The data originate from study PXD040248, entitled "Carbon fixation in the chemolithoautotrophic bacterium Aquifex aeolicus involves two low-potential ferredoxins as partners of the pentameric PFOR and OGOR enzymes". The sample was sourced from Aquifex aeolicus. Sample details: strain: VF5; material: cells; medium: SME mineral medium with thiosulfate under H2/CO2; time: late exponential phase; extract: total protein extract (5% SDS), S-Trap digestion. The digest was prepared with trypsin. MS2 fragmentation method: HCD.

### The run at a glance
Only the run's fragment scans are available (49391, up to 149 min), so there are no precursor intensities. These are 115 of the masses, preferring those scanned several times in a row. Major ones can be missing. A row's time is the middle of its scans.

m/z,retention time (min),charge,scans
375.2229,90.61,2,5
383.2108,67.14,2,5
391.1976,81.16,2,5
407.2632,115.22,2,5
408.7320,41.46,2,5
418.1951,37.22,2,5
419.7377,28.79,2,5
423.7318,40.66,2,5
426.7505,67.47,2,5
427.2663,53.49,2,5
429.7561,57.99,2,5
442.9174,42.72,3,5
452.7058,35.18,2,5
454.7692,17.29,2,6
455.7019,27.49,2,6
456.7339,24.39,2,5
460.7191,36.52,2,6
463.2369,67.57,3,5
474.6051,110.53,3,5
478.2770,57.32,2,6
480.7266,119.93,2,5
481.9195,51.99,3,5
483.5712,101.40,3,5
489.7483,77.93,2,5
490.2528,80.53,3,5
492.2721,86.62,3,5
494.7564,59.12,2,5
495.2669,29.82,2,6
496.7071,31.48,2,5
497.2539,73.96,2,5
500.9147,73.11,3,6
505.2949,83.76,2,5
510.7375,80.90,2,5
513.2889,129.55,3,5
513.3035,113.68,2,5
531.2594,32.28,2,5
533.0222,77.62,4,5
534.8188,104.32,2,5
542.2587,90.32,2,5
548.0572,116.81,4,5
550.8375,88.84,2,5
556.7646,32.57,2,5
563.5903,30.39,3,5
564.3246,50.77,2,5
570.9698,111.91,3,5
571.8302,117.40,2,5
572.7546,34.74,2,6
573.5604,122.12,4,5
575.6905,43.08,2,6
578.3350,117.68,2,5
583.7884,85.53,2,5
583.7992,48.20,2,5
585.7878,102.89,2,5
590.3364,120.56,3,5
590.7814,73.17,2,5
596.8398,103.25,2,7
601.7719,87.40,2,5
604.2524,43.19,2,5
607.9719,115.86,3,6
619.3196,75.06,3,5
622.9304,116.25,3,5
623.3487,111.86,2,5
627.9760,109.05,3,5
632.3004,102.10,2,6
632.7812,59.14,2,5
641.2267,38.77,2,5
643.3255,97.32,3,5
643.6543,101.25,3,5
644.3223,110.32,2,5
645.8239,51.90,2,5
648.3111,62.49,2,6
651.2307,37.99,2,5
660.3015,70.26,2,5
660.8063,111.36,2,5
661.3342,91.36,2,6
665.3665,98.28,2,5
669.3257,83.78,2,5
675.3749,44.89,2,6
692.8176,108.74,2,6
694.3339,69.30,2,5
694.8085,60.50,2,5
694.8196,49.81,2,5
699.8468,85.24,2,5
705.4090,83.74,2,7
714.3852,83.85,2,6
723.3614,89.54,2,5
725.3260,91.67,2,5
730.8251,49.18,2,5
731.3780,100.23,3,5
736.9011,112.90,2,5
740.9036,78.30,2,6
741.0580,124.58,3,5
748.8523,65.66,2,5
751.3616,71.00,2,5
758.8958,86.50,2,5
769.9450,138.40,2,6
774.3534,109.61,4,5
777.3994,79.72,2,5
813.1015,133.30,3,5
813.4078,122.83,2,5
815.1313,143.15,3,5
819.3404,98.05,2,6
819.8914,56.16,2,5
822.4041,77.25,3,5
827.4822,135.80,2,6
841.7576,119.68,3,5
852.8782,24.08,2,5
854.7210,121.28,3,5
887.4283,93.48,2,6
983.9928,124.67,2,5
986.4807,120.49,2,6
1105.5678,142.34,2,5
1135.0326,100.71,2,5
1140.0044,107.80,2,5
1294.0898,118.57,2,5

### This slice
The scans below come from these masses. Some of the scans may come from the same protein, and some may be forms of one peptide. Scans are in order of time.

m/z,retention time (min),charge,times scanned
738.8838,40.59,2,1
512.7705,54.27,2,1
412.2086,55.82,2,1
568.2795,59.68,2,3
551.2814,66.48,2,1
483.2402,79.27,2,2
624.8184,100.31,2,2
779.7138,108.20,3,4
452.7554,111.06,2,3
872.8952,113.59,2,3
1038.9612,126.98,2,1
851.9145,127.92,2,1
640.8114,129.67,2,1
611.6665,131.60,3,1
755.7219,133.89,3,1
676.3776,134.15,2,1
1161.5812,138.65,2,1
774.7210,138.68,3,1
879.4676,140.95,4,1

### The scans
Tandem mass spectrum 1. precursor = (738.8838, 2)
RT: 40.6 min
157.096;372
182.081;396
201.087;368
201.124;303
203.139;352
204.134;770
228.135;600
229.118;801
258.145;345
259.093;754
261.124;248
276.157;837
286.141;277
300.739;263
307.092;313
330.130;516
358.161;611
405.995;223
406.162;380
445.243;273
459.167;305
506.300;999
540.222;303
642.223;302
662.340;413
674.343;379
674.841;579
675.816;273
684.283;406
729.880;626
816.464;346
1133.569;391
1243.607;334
Proposed sequence: no confident match

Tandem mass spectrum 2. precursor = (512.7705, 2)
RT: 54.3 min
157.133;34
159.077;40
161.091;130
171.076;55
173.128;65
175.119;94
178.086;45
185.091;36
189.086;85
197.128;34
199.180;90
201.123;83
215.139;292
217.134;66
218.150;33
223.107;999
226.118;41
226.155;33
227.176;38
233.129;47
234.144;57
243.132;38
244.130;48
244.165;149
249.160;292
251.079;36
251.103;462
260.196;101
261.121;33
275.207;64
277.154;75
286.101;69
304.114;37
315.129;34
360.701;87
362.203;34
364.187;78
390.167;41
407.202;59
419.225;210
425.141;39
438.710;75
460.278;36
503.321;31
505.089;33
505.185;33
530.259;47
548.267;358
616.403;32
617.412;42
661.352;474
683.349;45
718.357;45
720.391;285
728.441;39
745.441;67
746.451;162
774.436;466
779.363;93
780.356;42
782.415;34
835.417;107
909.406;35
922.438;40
Proposed sequence: SYLIEGGASK
Match probability: 0.99
Alternatives: n/a
Fragment assignments:
| m/z | ion |
|---|---|
| 234.144 | y2 |
| 362.203 | y4 |
| 419.225 | y5 |
| 548.267 | y6 |
| 661.352 | y7 |
| 774.436 | y8 |
| 251.103 | b2 |
| 364.187 | b3 |
| 530.259 | y6-H2O |
| 223.107 | a2 |
| 159.077 | AS internal |
| 199.180 | LI-CO internal |
| 215.139 | IE-CO internal |
| 227.176 | LI internal |
| 243.132 | IE internal |
| 249.160 | YL-CO internal |
| 277.154 | YL internal |
| 315.129 | EGGA internal |

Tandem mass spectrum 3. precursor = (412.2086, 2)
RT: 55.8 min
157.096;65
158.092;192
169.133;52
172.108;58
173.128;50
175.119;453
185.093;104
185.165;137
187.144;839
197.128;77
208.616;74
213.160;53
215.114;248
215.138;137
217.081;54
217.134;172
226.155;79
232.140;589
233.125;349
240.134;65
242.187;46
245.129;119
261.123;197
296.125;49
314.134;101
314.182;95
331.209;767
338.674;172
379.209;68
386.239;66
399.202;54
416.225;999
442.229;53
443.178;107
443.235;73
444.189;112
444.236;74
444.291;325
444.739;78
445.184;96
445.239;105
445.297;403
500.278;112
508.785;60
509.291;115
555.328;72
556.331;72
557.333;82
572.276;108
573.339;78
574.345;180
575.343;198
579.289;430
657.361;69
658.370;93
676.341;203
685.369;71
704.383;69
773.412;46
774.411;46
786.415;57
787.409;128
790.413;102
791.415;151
Proposed sequence: FPYPSGR
Match probability: 0.95
Alternatives: n/a
Fragment assignments:
| m/z | ion |
|---|---|
| 175.119 | y1 |
| 232.140 | y2 |
| 416.225 | y4 |
| 208.616 | y4 2+ |
| 579.289 | y5 |
| 676.341 | y6 |
| 338.674 | y6 2+ |
| 245.129 | b2 |
| 158.092 | y1-NH3 |
| 215.114 | y2-NH3 |
| 399.202 | y4-NH3 |
| 217.134 | a2 |

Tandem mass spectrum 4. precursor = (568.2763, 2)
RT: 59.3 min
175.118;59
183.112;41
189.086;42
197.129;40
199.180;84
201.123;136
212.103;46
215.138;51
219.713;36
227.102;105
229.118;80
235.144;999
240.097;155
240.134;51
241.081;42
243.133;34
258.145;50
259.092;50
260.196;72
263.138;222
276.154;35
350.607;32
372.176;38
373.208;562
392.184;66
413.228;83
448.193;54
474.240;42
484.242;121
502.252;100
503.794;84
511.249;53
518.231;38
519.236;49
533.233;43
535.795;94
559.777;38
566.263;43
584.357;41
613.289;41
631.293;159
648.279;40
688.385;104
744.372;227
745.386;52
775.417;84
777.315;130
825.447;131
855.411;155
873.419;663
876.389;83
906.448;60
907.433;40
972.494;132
Proposed sequence: YVEIEEPEK
Match probability: 0.90
Alternatives: n/a
Fragment assignments:
| m/z | ion |
|---|---|
| 276.154 | y2 |
| 373.208 | y3 |
| 502.252 | y4 |
| 631.293 | y5 |
| 744.372 | y6 |
| 873.419 | y7 |
| 972.494 | y8 |
| 263.138 | b2 |
| 392.184 | b3 |
| 258.145 | y2-H2O |
| 484.242 | y4-H2O |
| 613.289 | y5-H2O |
| 855.411 | y7-H2O |
| 235.144 | a2 |
| 559.777 | p-NH3 2+ |
| 201.123 | VE-CO internal |
| 215.138 | EI-CO internal |
| 227.102 | EP internal |
| 229.118 | VE internal |
| 241.081 | EE-H2O internal |
| 243.133 | EI internal |
| 259.092 | EE internal |
| 372.176 | EIE internal |

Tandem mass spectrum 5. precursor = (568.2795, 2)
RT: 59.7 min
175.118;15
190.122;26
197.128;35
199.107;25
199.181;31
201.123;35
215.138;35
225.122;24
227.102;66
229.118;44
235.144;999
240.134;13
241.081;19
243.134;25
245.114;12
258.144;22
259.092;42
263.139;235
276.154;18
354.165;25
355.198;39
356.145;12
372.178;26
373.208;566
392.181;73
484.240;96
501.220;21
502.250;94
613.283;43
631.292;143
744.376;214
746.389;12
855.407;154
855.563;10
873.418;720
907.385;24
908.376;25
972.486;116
Same precursor as scan 4 and at about the same time. Recurring here: scan 4's b3, y2, y3, y4, y5, y6, y7 and y8.
Proposed sequence: YVEIEEPEK
Match probability: 0.99
Alternatives: n/a
Fragment assignments:
| m/z | ion |
|---|---|
| 276.154 | y2 |
| 373.208 | y3 |
| 502.250 | y4 |
| 631.292 | y5 |
| 744.376 | y6 |
| 873.418 | y7 |
| 972.486 | y8 |
| 263.139 | b2 |
| 392.181 | b3 |
| 258.144 | y2-H2O |
| 355.198 | y3-H2O |
| 484.240 | y4-H2O |
| 613.283 | y5-H2O |
| 855.407 | y7-H2O |
| 235.144 | a2 |
| 199.107 | EP-CO internal |
| 201.123 | VE-CO internal |
| 215.138 | EI-CO internal |
| 225.122 | EI-H2O internal |
| 227.102 | EP internal |
| 229.118 | VE internal |
| 241.081 | EE-H2O internal |
| 243.134 | EI internal |
| 259.092 | EE internal |
| 354.165 | EIE-H2O internal |
| 356.145 | EEP internal |
| 372.178 | EIE internal |
| 501.220 | EIEE internal |

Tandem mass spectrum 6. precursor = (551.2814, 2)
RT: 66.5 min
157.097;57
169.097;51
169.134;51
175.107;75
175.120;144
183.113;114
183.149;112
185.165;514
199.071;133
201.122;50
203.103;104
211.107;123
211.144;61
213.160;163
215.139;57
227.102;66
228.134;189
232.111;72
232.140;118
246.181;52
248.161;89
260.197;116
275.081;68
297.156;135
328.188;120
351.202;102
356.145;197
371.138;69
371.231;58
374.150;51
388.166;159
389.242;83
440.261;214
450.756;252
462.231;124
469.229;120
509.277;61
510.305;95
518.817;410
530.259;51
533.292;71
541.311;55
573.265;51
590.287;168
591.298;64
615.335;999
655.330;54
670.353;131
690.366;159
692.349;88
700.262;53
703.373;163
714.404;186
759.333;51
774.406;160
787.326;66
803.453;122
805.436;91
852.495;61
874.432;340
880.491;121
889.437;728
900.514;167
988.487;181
Proposed sequence: LNC[Carbamidomethyl]VPEELK
Match probability: 0.99
Alternatives: n/a
Fragment assignments:
| m/z | ion |
|---|---|
| 260.197 | y2 |
| 389.242 | y3 |
| 615.335 | y5 |
| 714.404 | y6 |
| 874.432 | y7 |
| 988.487 | y8 |
| 228.134 | b2 |
| 388.166 | b3 |
| 371.231 | y3-H2O |
| 211.107 | b2-NH3 |
| 371.138 | b3-NH3 |
| 469.229 | b4-H2O |
| 356.145 | PEE internal |
| 374.150 | NC[Carbamidomethyl]V internal |

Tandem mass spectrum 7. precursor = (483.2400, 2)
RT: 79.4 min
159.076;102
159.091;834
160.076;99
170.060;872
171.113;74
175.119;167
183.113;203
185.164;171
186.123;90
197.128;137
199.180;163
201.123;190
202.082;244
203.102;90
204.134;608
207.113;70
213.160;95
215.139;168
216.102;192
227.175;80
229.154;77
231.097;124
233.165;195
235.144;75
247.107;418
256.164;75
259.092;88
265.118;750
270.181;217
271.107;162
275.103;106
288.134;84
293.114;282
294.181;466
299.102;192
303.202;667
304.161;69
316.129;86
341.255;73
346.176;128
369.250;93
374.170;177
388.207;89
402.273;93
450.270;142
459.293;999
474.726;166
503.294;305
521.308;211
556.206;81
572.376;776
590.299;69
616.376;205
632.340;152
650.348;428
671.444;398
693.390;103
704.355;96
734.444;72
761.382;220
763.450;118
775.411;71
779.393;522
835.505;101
Proposed sequence: WEEAGVFK
Match probability: 0.99
Alternatives: n/a
Fragment assignments:
| m/z | ion |
|---|---|
| 294.181 | y2 |
| 450.270 | y4 |
| 521.308 | y5 |
| 650.348 | y6 |
| 779.393 | y7 |
| 316.129 | b2 |
| 632.340 | y6-H2O |
| 761.382 | y7-H2O |
| 288.134 | a2 |
| 474.726 | p-NH3 2+ |
| 159.091 | imm. W |

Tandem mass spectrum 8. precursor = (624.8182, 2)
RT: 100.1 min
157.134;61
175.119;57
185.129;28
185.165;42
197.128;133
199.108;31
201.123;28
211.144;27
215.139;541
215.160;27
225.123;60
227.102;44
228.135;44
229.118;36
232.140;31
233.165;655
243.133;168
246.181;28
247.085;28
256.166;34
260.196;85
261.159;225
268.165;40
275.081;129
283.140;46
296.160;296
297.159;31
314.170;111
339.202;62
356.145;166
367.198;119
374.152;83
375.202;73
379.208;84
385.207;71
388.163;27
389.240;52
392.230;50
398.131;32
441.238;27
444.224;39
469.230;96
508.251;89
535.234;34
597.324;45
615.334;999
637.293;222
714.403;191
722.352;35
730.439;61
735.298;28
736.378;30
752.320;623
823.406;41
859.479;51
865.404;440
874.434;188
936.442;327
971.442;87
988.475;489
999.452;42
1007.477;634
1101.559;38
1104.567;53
Compared with scan 6, the neutral mass is about 147.07 Da heavier. The peaks in common include scan 6's y2, y3, y5, y6, y7 and y8. Moved by the same mass: scan 6's b2 to 375.202 (b3 here), b3 to 535.234 (b4 here).
Proposed sequence: FLNC[Carbamidomethyl]VPEELK
Match probability: 0.99
Alternatives: n/a
Fragment assignments:
| m/z | ion |
|---|---|
| 260.196 | y2 |
| 389.240 | y3 |
| 615.334 | y5 |
| 714.403 | y6 |
| 874.434 | y7 |
| 988.475 | y8 |
| 1101.559 | y9 |
| 261.159 | b2 |
| 375.202 | b3 |
| 535.234 | b4 |
| 597.324 | y5-H2O |
| 233.165 | a2 |
| 356.145 | PEE internal |
| 374.152 | NC[Carbamidomethyl]V internal |
| 388.163 | LNC[Carbamidomethyl] internal |
| 469.230 | PEEL internal |
Looks chimeric with: EIAAIDEEFGR (2+), giving y1 175.119, y2 232.140, b2 243.133, b3 314.170, y3 379.208, b4 385.207, y4 508.251, y5 637.293, y6 752.320, y7 865.404, y8 936.442, y9 1007.477

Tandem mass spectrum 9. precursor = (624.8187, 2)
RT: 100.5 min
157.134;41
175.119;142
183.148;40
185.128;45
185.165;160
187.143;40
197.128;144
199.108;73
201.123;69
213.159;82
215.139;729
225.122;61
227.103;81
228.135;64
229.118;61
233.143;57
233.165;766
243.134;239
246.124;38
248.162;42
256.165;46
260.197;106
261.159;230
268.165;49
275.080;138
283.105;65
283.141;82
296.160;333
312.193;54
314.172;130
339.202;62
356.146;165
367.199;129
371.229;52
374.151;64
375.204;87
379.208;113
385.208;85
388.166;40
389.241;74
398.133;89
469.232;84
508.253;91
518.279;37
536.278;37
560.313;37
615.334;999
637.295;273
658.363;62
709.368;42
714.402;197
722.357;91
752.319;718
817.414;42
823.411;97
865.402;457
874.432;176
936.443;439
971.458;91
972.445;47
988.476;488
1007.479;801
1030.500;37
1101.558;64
Same precursor as scan 8 and at about the same time. Shared peaks include scan 8's b3, y2, y3, y5, y6, y7, y8 and y9.
Proposed sequence: FLNC[Carbamidomethyl]VPEELK
Match probability: 0.99
Alternatives: n/a
Fragment assignments:
| m/z | ion |
|---|---|
| 260.197 | y2 |
| 389.241 | y3 |
| 518.279 | y4 |
| 615.334 | y5 |
| 714.402 | y6 |
| 874.432 | y7 |
| 988.476 | y8 |
| 1101.558 | y9 |
| 261.159 | b2 |
| 375.204 | b3 |
| 371.229 | y3-H2O |
| 971.458 | y8-NH3 |
| 233.165 | a2 |
| 356.146 | PEE internal |
| 374.151 | NC[Carbamidomethyl]V internal |
| 388.166 | LNC[Carbamidomethyl] internal |
| 469.232 | PEEL internal |
Looks chimeric with: EIAAIDEEFGR (2+), giving y1 175.119, b2 243.134, b3 314.172, y3 379.208, b4 385.208, y4 508.253, y5 637.295, y6 752.319, y7 865.402, y8 936.443, y9 1007.479

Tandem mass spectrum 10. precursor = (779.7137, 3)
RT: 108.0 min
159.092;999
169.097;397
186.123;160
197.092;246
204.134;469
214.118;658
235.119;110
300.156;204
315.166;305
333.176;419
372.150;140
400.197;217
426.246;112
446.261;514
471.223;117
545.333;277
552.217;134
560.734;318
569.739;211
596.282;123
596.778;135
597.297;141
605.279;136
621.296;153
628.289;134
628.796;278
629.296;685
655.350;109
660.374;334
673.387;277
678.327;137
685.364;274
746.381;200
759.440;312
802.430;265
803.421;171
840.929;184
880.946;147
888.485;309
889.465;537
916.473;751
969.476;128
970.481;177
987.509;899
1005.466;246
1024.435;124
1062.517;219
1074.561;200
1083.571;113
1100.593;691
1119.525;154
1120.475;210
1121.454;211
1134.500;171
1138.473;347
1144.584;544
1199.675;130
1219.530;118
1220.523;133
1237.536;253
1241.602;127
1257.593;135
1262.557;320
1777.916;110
Proposed sequence: VNWC[Carbamidomethyl]PHDQTVLANEQVIEGK
Match probability: 0.99
Alternatives: n/a
Fragment assignments:
| m/z | ion |
|---|---|
| 204.134 | y2 |
| 333.176 | y3 |
| 446.261 | y4 |
| 545.333 | y5 |
| 673.387 | y6 |
| 802.430 | y7 |
| 916.473 | y8 |
| 987.509 | y9 |
| 1100.593 | y10 |
| 840.929 | y15 2+ |
| 1777.916 | y16 |
| 889.465 | y16 2+ |
| 969.476 | y17 2+ |
| 1062.517 | y18 2+ |
| 1119.525 | y19 2+ |
| 214.118 | b2 |
| 400.197 | b3 |
| 1138.473 | b9 |
| 569.739 | b9 2+ |
| 1237.536 | b10 |
| 315.166 | y3-H2O |
| 970.481 | y9-NH3 |
| 1083.571 | y10-NH3 |
| 880.946 | y16-NH3 2+ |
| 197.092 | b2-NH3 |
| 1121.454 | b9-NH3 |
| 560.734 | b9-H2O 2+ |
| 1219.530 | b10-H2O |
| 1220.523 | b10-NH3 |
| 186.123 | a2 |
| 235.119 | PH internal |
| 300.156 | IEG internal |
| 372.150 | NEQ internal |
| 471.223 | NEQV internal |
| 159.092 | imm. W |

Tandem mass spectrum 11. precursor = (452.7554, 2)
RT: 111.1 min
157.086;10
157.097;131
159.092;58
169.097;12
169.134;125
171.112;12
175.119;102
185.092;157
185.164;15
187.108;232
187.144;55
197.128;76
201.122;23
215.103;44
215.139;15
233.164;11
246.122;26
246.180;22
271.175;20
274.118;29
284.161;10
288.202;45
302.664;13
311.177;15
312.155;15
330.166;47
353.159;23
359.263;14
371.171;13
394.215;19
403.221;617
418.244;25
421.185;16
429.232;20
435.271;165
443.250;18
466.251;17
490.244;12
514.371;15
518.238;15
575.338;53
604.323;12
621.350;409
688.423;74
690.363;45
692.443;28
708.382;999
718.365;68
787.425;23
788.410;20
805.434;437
Proposed sequence: VPSWFLR
Match probability: 0.99
Alternatives: n/a
Fragment assignments:
| m/z | ion |
|---|---|
| 175.119 | y1 |
| 288.202 | y2 |
| 435.271 | y3 |
| 621.350 | y4 |
| 311.177 | y4 2+ |
| 708.382 | y5 |
| 805.434 | y6 |
| 403.221 | y6 2+ |
| 197.128 | b2 |
| 284.161 | b3 |
| 271.175 | y2-NH3 |
| 418.244 | y3-NH3 |
| 604.323 | y4-NH3 |
| 302.664 | y4-NH3 2+ |
| 787.425 | y6-H2O |
| 788.410 | y6-NH3 |
| 394.215 | y6-H2O 2+ |
| 169.134 | a2 |
| 157.097 | PS-CO internal |
| 185.092 | PS internal |
| 246.122 | SW-CO internal |
| 274.118 | SW internal |
| 353.159 | PSW-H2O internal |
| 371.171 | PSW internal |
| 421.185 | SWF internal |
| 518.238 | PSWF internal |
| 159.092 | imm. W |

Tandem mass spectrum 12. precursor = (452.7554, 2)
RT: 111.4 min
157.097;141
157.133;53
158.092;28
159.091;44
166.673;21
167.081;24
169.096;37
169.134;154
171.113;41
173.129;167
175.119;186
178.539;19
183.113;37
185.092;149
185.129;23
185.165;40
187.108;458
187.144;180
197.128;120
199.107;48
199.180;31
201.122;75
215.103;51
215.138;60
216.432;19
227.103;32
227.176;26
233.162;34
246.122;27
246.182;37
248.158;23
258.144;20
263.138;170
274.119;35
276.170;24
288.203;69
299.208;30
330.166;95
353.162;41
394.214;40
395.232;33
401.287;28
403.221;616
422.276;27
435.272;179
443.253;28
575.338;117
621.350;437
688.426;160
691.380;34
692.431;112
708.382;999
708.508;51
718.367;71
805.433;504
Same precursor as scan 11 and at about the same time. Recurring here: scan 11's b2, y1, y2, y3, y4, y5, y6 and y6 2+.
Proposed sequence: VPSWFLR
Match probability: 0.99
Alternatives: n/a
Fragment assignments:
| m/z | ion |
|---|---|
| 175.119 | y1 |
| 288.203 | y2 |
| 435.272 | y3 |
| 621.350 | y4 |
| 708.382 | y5 |
| 805.433 | y6 |
| 403.221 | y6 2+ |
| 197.128 | b2 |
| 158.092 | y1-NH3 |
| 394.214 | y6-H2O 2+ |
| 169.134 | a2 |
| 157.097 | PS-CO internal |
| 167.081 | PS-H2O internal |
| 185.092 | PS internal |
| 246.122 | SW-CO internal |
| 274.119 | SW internal |
| 159.091 | imm. W |

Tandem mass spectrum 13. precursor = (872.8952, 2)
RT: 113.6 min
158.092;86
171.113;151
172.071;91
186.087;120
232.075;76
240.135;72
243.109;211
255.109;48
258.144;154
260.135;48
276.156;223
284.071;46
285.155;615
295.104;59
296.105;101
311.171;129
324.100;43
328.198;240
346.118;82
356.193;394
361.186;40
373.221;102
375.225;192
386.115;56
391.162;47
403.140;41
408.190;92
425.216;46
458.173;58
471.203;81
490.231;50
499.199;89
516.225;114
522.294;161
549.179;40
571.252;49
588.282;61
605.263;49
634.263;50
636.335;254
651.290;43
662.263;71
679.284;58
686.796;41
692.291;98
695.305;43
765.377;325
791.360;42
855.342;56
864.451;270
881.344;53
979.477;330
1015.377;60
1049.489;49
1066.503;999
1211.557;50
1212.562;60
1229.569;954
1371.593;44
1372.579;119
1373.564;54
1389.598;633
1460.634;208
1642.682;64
Proposed sequence: LGNAC[Carbamidomethyl]YSDVENFVEK
Match probability: 0.99
Alternatives: n/a
Fragment assignments:
| m/z | ion |
|---|---|
| 276.156 | y2 |
| 375.225 | y3 |
| 522.294 | y4 |
| 636.335 | y5 |
| 765.377 | y6 |
| 864.451 | y7 |
| 979.477 | y8 |
| 1066.503 | y9 |
| 1229.569 | y10 |
| 1389.598 | y11 |
| 695.305 | y11 2+ |
| 1460.634 | y12 |
| 171.113 | b2 |
| 285.155 | b3 |
| 356.193 | b4 |
| 516.225 | b5 |
| 679.284 | b6 |
| 881.344 | b8 |
| 258.144 | y2-H2O |
| 1049.489 | y9-NH3 |
| 1211.557 | y10-H2O |
| 1371.593 | y11-H2O |
| 1372.579 | y11-NH3 |
| 686.796 | y11-NH3 2+ |
| 499.199 | b5-NH3 |
| 662.263 | b6-NH3 |
| 328.198 | a4 |
| 651.290 | a6 |
| 158.092 | NA-CO internal |
| 172.071 | GN internal |
| 186.087 | NA internal |
| 232.075 | AC[Carbamidomethyl] internal |
| 243.109 | GNA internal |
| 296.105 | C[Carbamidomethyl]Y-CO internal |
| 324.100 | C[Carbamidomethyl]Y internal |
| 346.118 | NAC[Carbamidomethyl] internal |
| 361.186 | NFV internal |
| 391.162 | ENF internal |
| 403.140 | GNAC[Carbamidomethyl] internal |
| 490.231 | VENF internal |
| 1212.562 | y10-H2O M+1 |

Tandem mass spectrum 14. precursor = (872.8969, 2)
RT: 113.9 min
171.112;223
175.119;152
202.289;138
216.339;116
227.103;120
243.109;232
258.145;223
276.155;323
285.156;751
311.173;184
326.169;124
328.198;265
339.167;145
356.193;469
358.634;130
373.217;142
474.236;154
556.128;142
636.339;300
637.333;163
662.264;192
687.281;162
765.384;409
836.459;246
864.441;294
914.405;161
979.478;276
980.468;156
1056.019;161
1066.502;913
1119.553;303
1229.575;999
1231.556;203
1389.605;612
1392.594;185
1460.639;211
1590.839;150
The same precursor as scan 13 and at about the same time. Recurring here: scan 13's y5, y6, y7, y8, y9, y10, y11 and y12.
Proposed sequence: LGNAC[Carbamidomethyl]YSDVENFVEK
Match probability: 0.99
Alternatives: n/a
Fragment assignments:
| m/z | ion |
|---|---|
| 276.155 | y2 |
| 636.339 | y5 |
| 765.384 | y6 |
| 864.441 | y7 |
| 979.478 | y8 |
| 1066.502 | y9 |
| 1229.575 | y10 |
| 1389.605 | y11 |
| 1460.639 | y12 |
| 171.112 | b2 |
| 285.156 | b3 |
| 356.193 | b4 |
| 258.145 | y2-H2O |
| 339.167 | b4-NH3 |
| 662.264 | b6-NH3 |
| 328.198 | a4 |
| 243.109 | GNA internal |

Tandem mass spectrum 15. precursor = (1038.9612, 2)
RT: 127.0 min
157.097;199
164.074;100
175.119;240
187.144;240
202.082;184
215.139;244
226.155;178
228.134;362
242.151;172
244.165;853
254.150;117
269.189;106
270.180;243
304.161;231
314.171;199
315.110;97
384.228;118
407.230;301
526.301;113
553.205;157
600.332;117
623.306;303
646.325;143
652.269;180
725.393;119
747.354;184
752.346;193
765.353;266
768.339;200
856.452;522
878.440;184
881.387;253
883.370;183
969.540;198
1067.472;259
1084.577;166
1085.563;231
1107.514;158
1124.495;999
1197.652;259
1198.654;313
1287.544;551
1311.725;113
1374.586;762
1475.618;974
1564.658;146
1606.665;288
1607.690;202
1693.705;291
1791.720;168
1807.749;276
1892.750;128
Proposed sequence: GVINSMTSYGWEESEYPK
Match probability: 0.99
Alternatives: n/a
Fragment assignments:
| m/z | ion |
|---|---|
| 244.165 | y2 |
| 407.230 | y3 |
| 623.306 | y5 |
| 752.346 | y6 |
| 881.387 | y7 |
| 1067.472 | y8 |
| 1124.495 | y9 |
| 1287.544 | y10 |
| 1374.586 | y11 |
| 1475.618 | y12 |
| 1606.665 | y13 |
| 1693.705 | y14 |
| 1807.749 | y15 |
| 157.097 | b2 |
| 270.180 | b3 |
| 384.228 | b4 |
| 226.155 | y2-H2O |
| 202.082 | NS internal |
| 228.134 | IN internal |

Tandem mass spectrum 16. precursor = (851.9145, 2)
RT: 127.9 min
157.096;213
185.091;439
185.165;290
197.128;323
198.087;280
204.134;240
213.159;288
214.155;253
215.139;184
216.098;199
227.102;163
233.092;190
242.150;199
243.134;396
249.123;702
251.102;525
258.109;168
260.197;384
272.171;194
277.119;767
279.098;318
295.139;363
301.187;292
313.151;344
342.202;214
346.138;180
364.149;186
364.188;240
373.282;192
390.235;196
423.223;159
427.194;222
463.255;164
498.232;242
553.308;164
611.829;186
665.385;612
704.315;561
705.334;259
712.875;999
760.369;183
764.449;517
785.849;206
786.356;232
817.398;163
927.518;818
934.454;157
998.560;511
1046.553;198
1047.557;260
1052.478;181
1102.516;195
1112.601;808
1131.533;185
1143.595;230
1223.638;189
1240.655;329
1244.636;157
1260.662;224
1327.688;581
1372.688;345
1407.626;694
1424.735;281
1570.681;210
Proposed sequence: YDPSQNAYVYEIIK
Match probability: 0.90
Alternatives: n/a
Fragment assignments:
| m/z | ion |
|---|---|
| 260.197 | y2 |
| 373.282 | y3 |
| 665.385 | y5 |
| 764.449 | y6 |
| 927.518 | y7 |
| 998.560 | y8 |
| 1112.601 | y9 |
| 1240.655 | y10 |
| 1327.688 | y11 |
| 1424.735 | y12 |
| 712.875 | y12 2+ |
| 279.098 | b2 |
| 1223.638 | y10-NH3 |
| 611.829 | y10-H2O 2+ |
| 251.102 | a2 |
| 295.139 | PSQ-H2O internal |
| 313.151 | PSQ internal |
| 427.194 | PSQN internal |
| 498.232 | PSQNA internal |

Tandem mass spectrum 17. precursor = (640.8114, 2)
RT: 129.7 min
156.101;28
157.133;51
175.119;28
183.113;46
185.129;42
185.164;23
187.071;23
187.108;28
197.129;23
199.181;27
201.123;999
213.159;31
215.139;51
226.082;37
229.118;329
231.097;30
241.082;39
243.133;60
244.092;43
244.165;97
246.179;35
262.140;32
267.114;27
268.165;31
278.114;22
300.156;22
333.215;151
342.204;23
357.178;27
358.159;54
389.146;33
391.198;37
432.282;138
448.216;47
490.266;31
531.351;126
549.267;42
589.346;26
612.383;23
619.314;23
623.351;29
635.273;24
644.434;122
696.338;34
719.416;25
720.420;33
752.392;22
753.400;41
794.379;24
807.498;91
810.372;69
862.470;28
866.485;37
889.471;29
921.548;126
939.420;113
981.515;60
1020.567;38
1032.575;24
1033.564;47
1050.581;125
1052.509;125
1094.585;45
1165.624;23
Proposed sequence: DIIENFTWDK
Match probability: 0.99
Alternatives: n/a
Fragment assignments:
| m/z | ion |
|---|---|
| 262.140 | y2 |
| 448.216 | y3 |
| 549.267 | y4 |
| 696.338 | y5 |
| 810.372 | y6 |
| 939.420 | y7 |
| 1052.509 | y8 |
| 229.118 | b2 |
| 342.204 | b3 |
| 201.123 | a2 |
| 215.139 | IE-CO internal |
| 226.082 | EN-H2O internal |
| 243.133 | IE internal |
| 244.092 | EN internal |
| 357.178 | IEN internal |

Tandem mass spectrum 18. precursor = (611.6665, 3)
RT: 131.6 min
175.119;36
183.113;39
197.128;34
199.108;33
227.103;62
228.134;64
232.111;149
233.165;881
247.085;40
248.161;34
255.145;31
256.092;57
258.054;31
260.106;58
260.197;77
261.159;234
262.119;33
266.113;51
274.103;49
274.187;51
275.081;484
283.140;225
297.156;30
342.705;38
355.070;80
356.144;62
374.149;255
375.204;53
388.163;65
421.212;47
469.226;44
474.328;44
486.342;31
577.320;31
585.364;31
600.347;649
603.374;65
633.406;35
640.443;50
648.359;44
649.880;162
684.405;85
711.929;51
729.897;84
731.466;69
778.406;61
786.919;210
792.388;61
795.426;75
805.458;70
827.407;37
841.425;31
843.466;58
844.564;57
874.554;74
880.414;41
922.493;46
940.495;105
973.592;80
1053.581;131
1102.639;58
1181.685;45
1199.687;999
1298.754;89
Against scan 9, the neutral mass is about 584.35 Da heavier. Shared peaks include scan 9's b2, b3 and y2. Shifted by that mass: that scan's y3 to 973.592 (y8 here), y4 to 1102.639 (y9 here), y5 to 1199.687 (y10 here), y6 to 1298.754 (y11 here).
Proposed sequence: FLNC[Carbamidomethyl]VPEELKETLLK
Match probability: 0.99
Alternatives: n/a
Fragment assignments:
| m/z | ion |
|---|---|
| 260.197 | y2 |
| 474.328 | y4 |
| 603.374 | y5 |
| 731.466 | y6 |
| 973.592 | y8 |
| 1102.639 | y9 |
| 1199.687 | y10 |
| 600.347 | y10 2+ |
| 1298.754 | y11 |
| 649.880 | y11 2+ |
| 729.897 | y12 2+ |
| 786.919 | y13 2+ |
| 843.466 | y14 2+ |
| 261.159 | b2 |
| 375.204 | b3 |
| 585.364 | y5-H2O |
| 1181.685 | y10-H2O |
| 233.165 | a2 |
| 197.128 | VP internal |
| 199.108 | PE-CO internal |
| 227.103 | PE internal |
| 228.134 | LN internal |
| 232.111 | C[Carbamidomethyl]V-CO internal |
| 247.085 | NC[Carbamidomethyl]-CO internal |
| 260.106 | C[Carbamidomethyl]V internal |
| 275.081 | NC[Carbamidomethyl] internal |
| 356.144 | PEE internal |
| 374.149 | NC[Carbamidomethyl]V internal |
| 388.163 | LNC[Carbamidomethyl] internal |
| 469.226 | PEEL internal |

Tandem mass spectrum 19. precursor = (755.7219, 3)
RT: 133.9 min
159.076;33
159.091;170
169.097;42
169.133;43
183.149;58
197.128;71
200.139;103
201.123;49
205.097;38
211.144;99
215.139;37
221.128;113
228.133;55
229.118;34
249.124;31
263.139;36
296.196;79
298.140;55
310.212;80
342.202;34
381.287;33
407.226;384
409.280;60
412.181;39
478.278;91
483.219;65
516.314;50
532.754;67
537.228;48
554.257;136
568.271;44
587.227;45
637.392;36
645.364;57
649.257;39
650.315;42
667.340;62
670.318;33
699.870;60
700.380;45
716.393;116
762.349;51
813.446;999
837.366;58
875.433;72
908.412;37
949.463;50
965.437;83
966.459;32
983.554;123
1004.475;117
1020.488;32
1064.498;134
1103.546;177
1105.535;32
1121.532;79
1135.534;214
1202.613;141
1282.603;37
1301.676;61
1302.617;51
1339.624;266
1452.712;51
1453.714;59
Proposed sequence: NILHPMGWDAFGLPAENAAIK
Match probability: 0.99
Alternatives: n/a
Fragment assignments:
| m/z | ion |
|---|---|
| 516.314 | y5 |
| 716.393 | y7 |
| 813.446 | y8 |
| 407.226 | y8 2+ |
| 983.554 | y10 |
| 228.133 | b2 |
| 478.278 | b4 |
| 949.463 | b8 |
| 1064.498 | b9 |
| 532.754 | b9 2+ |
| 1135.534 | b10 |
| 568.271 | b10 2+ |
| 1282.603 | b11 |
| 1339.624 | b12 |
| 670.318 | b12 2+ |
| 1452.712 | b13 |
| 200.139 | a2 |
| 169.097 | PA internal |
| 183.149 | LP-CO internal |
| 205.097 | FG internal |
| 211.144 | LP internal |
| 298.140 | PAE internal |
| 412.181 | PAEN internal |
| 483.219 | PAENA internal |
| 554.257 | PAENAA internal |
| 587.227 | PMGWD internal |
| 159.091 | imm. W |
| 1453.714 | b13 M+1 |

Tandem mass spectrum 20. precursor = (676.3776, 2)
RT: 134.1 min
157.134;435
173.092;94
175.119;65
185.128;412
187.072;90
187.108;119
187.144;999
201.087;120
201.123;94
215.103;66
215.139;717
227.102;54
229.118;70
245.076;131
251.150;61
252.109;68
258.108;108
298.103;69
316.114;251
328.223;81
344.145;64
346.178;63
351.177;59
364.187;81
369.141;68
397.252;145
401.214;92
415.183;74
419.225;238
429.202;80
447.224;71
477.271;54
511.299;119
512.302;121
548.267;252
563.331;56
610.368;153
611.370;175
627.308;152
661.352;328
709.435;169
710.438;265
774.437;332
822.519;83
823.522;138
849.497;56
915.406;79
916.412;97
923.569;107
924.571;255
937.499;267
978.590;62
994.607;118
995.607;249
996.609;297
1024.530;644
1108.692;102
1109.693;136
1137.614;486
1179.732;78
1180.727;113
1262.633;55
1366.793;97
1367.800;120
Relative to scan 2, this peptide measures about 327.21 Da heavier. The peaks in common include that scan's y5, y6, y7 and y8.
Proposed sequence: TLLSYLIEGGASK
Match probability: 0.99
Alternatives: n/a
Fragment assignments:
| m/z | ion |
|---|---|
| 419.225 | y5 |
| 548.267 | y6 |
| 661.352 | y7 |
| 774.437 | y8 |
| 937.499 | y9 |
| 1024.530 | y10 |
| 1137.614 | y11 |
| 215.139 | b2 |
| 328.223 | b3 |
| 401.214 | y5-H2O |
| 187.144 | a2 |
| 187.072 | EG internal |
| 201.123 | LS internal |
| 346.178 | LSY-H2O internal |
| 364.187 | LSY internal |
| 477.271 | LLSY internal |

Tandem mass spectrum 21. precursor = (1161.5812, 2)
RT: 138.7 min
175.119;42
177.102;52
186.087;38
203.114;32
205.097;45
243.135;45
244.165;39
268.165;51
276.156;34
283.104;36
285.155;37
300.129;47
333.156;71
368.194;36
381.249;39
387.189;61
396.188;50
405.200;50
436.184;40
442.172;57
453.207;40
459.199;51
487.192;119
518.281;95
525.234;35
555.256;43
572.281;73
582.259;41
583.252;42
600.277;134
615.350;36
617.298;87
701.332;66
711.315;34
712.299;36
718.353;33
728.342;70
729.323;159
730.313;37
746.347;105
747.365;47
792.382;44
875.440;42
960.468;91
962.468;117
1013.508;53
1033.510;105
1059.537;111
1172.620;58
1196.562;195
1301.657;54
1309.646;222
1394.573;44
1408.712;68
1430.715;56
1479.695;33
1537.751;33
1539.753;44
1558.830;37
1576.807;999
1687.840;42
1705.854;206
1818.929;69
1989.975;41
Proposed sequence: GFQGNLEPAVLYASEEVIEEK
Match probability: 0.99
Alternatives: n/a
Fragment assignments:
| m/z | ion |
|---|---|
| 276.156 | y2 |
| 405.200 | y3 |
| 518.281 | y4 |
| 875.440 | y7 |
| 962.468 | y8 |
| 1033.510 | y9 |
| 1196.562 | y10 |
| 1309.646 | y11 |
| 1408.712 | y12 |
| 1576.807 | y14 |
| 1705.854 | y15 |
| 1818.929 | y16 |
| 1989.975 | y18 |
| 1059.537 | y19 2+ |
| 205.097 | b2 |
| 333.156 | b3 |
| 617.298 | b6 |
| 746.347 | b7 |
| 1013.508 | b10 |
| 387.189 | y3-H2O |
| 1558.830 | y14-H2O |
| 1687.840 | y15-H2O |
| 487.192 | b5-NH3 |
| 600.277 | b6-NH3 |
| 728.342 | b7-H2O |
| 729.323 | b7-NH3 |
| 1430.715 | b14-NH3 |
| 177.102 | a2 |
| 718.353 | a7 |
| 186.087 | QG internal |
| 243.135 | LE internal |
| 268.165 | PAV internal |
| 285.155 | GNL internal |
| 300.129 | QGN internal |
| 381.249 | PAVL internal |
| 615.350 | PAVLYA internal |

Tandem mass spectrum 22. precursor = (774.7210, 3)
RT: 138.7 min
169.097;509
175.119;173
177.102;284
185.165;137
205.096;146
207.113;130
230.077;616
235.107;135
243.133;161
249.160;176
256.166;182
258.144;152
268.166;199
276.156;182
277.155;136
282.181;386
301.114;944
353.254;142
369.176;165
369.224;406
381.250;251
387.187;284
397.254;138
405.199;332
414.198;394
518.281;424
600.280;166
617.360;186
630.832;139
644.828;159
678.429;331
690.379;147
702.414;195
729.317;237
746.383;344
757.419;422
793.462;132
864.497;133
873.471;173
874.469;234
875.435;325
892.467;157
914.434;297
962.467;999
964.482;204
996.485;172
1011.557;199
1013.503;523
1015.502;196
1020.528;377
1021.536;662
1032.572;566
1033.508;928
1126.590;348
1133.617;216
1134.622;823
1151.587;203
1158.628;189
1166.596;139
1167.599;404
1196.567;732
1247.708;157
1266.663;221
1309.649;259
Same neutral mass as scan 21, in a different charge state and at about the same time. Recurring here: scan 21's y2, y3, y4, y7, y8, y9, y10 and y11.
Proposed sequence: GFQGNLEPAVLYASEEVIEEK
Match probability: 0.99
Alternatives: n/a
Fragment assignments:
| m/z | ion |
|---|---|
| 276.156 | y2 |
| 405.199 | y3 |
| 518.281 | y4 |
| 875.435 | y7 |
| 962.467 | y8 |
| 1033.508 | y9 |
| 1196.567 | y10 |
| 1309.649 | y11 |
| 205.096 | b2 |
| 914.434 | b9 |
| 1013.503 | b10 |
| 1126.590 | b11 |
| 258.144 | y2-H2O |
| 387.187 | y3-H2O |
| 1015.502 | y9-H2O |
| 600.280 | b6-NH3 |
| 729.317 | b7-NH3 |
| 996.485 | b10-NH3 |
| 177.102 | a2 |
| 268.166 | PAV internal |
| 381.250 | PAVL internal |
| 414.198 | GNLE internal |

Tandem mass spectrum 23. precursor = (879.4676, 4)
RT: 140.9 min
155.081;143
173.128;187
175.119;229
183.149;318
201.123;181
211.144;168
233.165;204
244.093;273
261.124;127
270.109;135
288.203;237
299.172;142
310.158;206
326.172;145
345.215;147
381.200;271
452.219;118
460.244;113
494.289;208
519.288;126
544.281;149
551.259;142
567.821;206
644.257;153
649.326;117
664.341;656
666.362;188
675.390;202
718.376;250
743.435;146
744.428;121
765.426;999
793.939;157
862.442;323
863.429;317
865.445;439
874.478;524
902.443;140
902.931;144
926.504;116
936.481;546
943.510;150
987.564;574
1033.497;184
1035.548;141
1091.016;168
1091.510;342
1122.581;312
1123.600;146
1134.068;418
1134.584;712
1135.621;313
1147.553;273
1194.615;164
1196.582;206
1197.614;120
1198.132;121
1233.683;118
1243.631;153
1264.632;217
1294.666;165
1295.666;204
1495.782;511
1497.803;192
Proposed sequence: GIHENIPIIFIGDDENLKPYISVAFNTNELK via the M+1 peak
Match probability: 0.85
Alternatives: n/a
Fragment assignments:
| m/z | ion |
|---|---|
| 718.376 | y6 |
| 865.445 | y7 |
| 936.481 | y8 |
| 1035.548 | y9 |
| 1122.581 | y10 |
| 1495.782 | y13 |
| 1134.068 | y20 2+ |
| 551.259 | b5 |
| 664.341 | b6 |
| 381.200 | b7 2+ |
| 874.478 | b8 |
| 987.564 | b9 |
| 494.289 | b9 2+ |
| 567.821 | b10 2+ |

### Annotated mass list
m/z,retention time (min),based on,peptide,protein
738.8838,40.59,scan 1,not assigned,-
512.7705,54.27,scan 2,SYLIEGGASK,hemE
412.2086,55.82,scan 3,FPYPSGR,leuS
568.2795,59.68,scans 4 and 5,YVEIEEPEK,leuS
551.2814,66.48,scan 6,LNC[Carbamidomethyl]VPEELK,leuS
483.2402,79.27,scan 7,WEEAGVFK,leuS
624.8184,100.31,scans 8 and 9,FLNC[Carbamidomethyl]VPEELK,leuS
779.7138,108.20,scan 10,VNWC[Carbamidomethyl]PHDQTVLANEQVIEGK,leuS
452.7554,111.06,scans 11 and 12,VPSWFLR,leuS
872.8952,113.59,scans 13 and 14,LGNAC[Carbamidomethyl]YSDVENFVEK,leuS
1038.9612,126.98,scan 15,GVINSMTSYGWEESEYPK,Glycosyl transferase family 1 domain-containing protein (O67173)
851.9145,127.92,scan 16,YDPSQNAYVYEIIK,hemE
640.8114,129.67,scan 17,DIIENFTWDK,Glycosyl transferase family 1 domain-containing protein (O67173)
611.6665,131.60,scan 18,FLNC[Carbamidomethyl]VPEELKETLLK,leuS
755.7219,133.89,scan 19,NILHPMGWDAFGLPAENAAIK,leuS
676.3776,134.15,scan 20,TLLSYLIEGGASK,hemE
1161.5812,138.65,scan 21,GFQGNLEPAVLYASEEVIEEK,hemE
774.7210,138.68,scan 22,GFQGNLEPAVLYASEEVIEEK,hemE
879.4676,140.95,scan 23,GIHENIPIIFIGDDENLKPYISVAFNTNELK via the M+1 peak,Glycosyl transferase family 1 domain-containing protein (O67173)

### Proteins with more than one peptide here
- Scans 2, 16, 20, 21 and 22: 4 peptides of Uroporphyrinogen decarboxylase (hemE, O66667). These scans cover residues 109-122, 142-154 and 274-294 of its 338 residues.
- Scans 3, 4, 5, 6, 7, 8, 9, 10, 11, 12, 13, 14, 18 and 19: 10 peptides of Leucine--tRNA ligase subunit alpha (leuS, O66680). These scans cover residues 18-25, 40-46, 71-91, 155-174, 187-193, 235-258 and 299-313 of its 634 residues.
- Scans 15, 17 and 23: 3 peptides of Glycosyl transferase family 1 domain-containing protein (aq_1080, O67173). These scans cover residues 74-104, 225-242 and 479-488 of its 885 residues.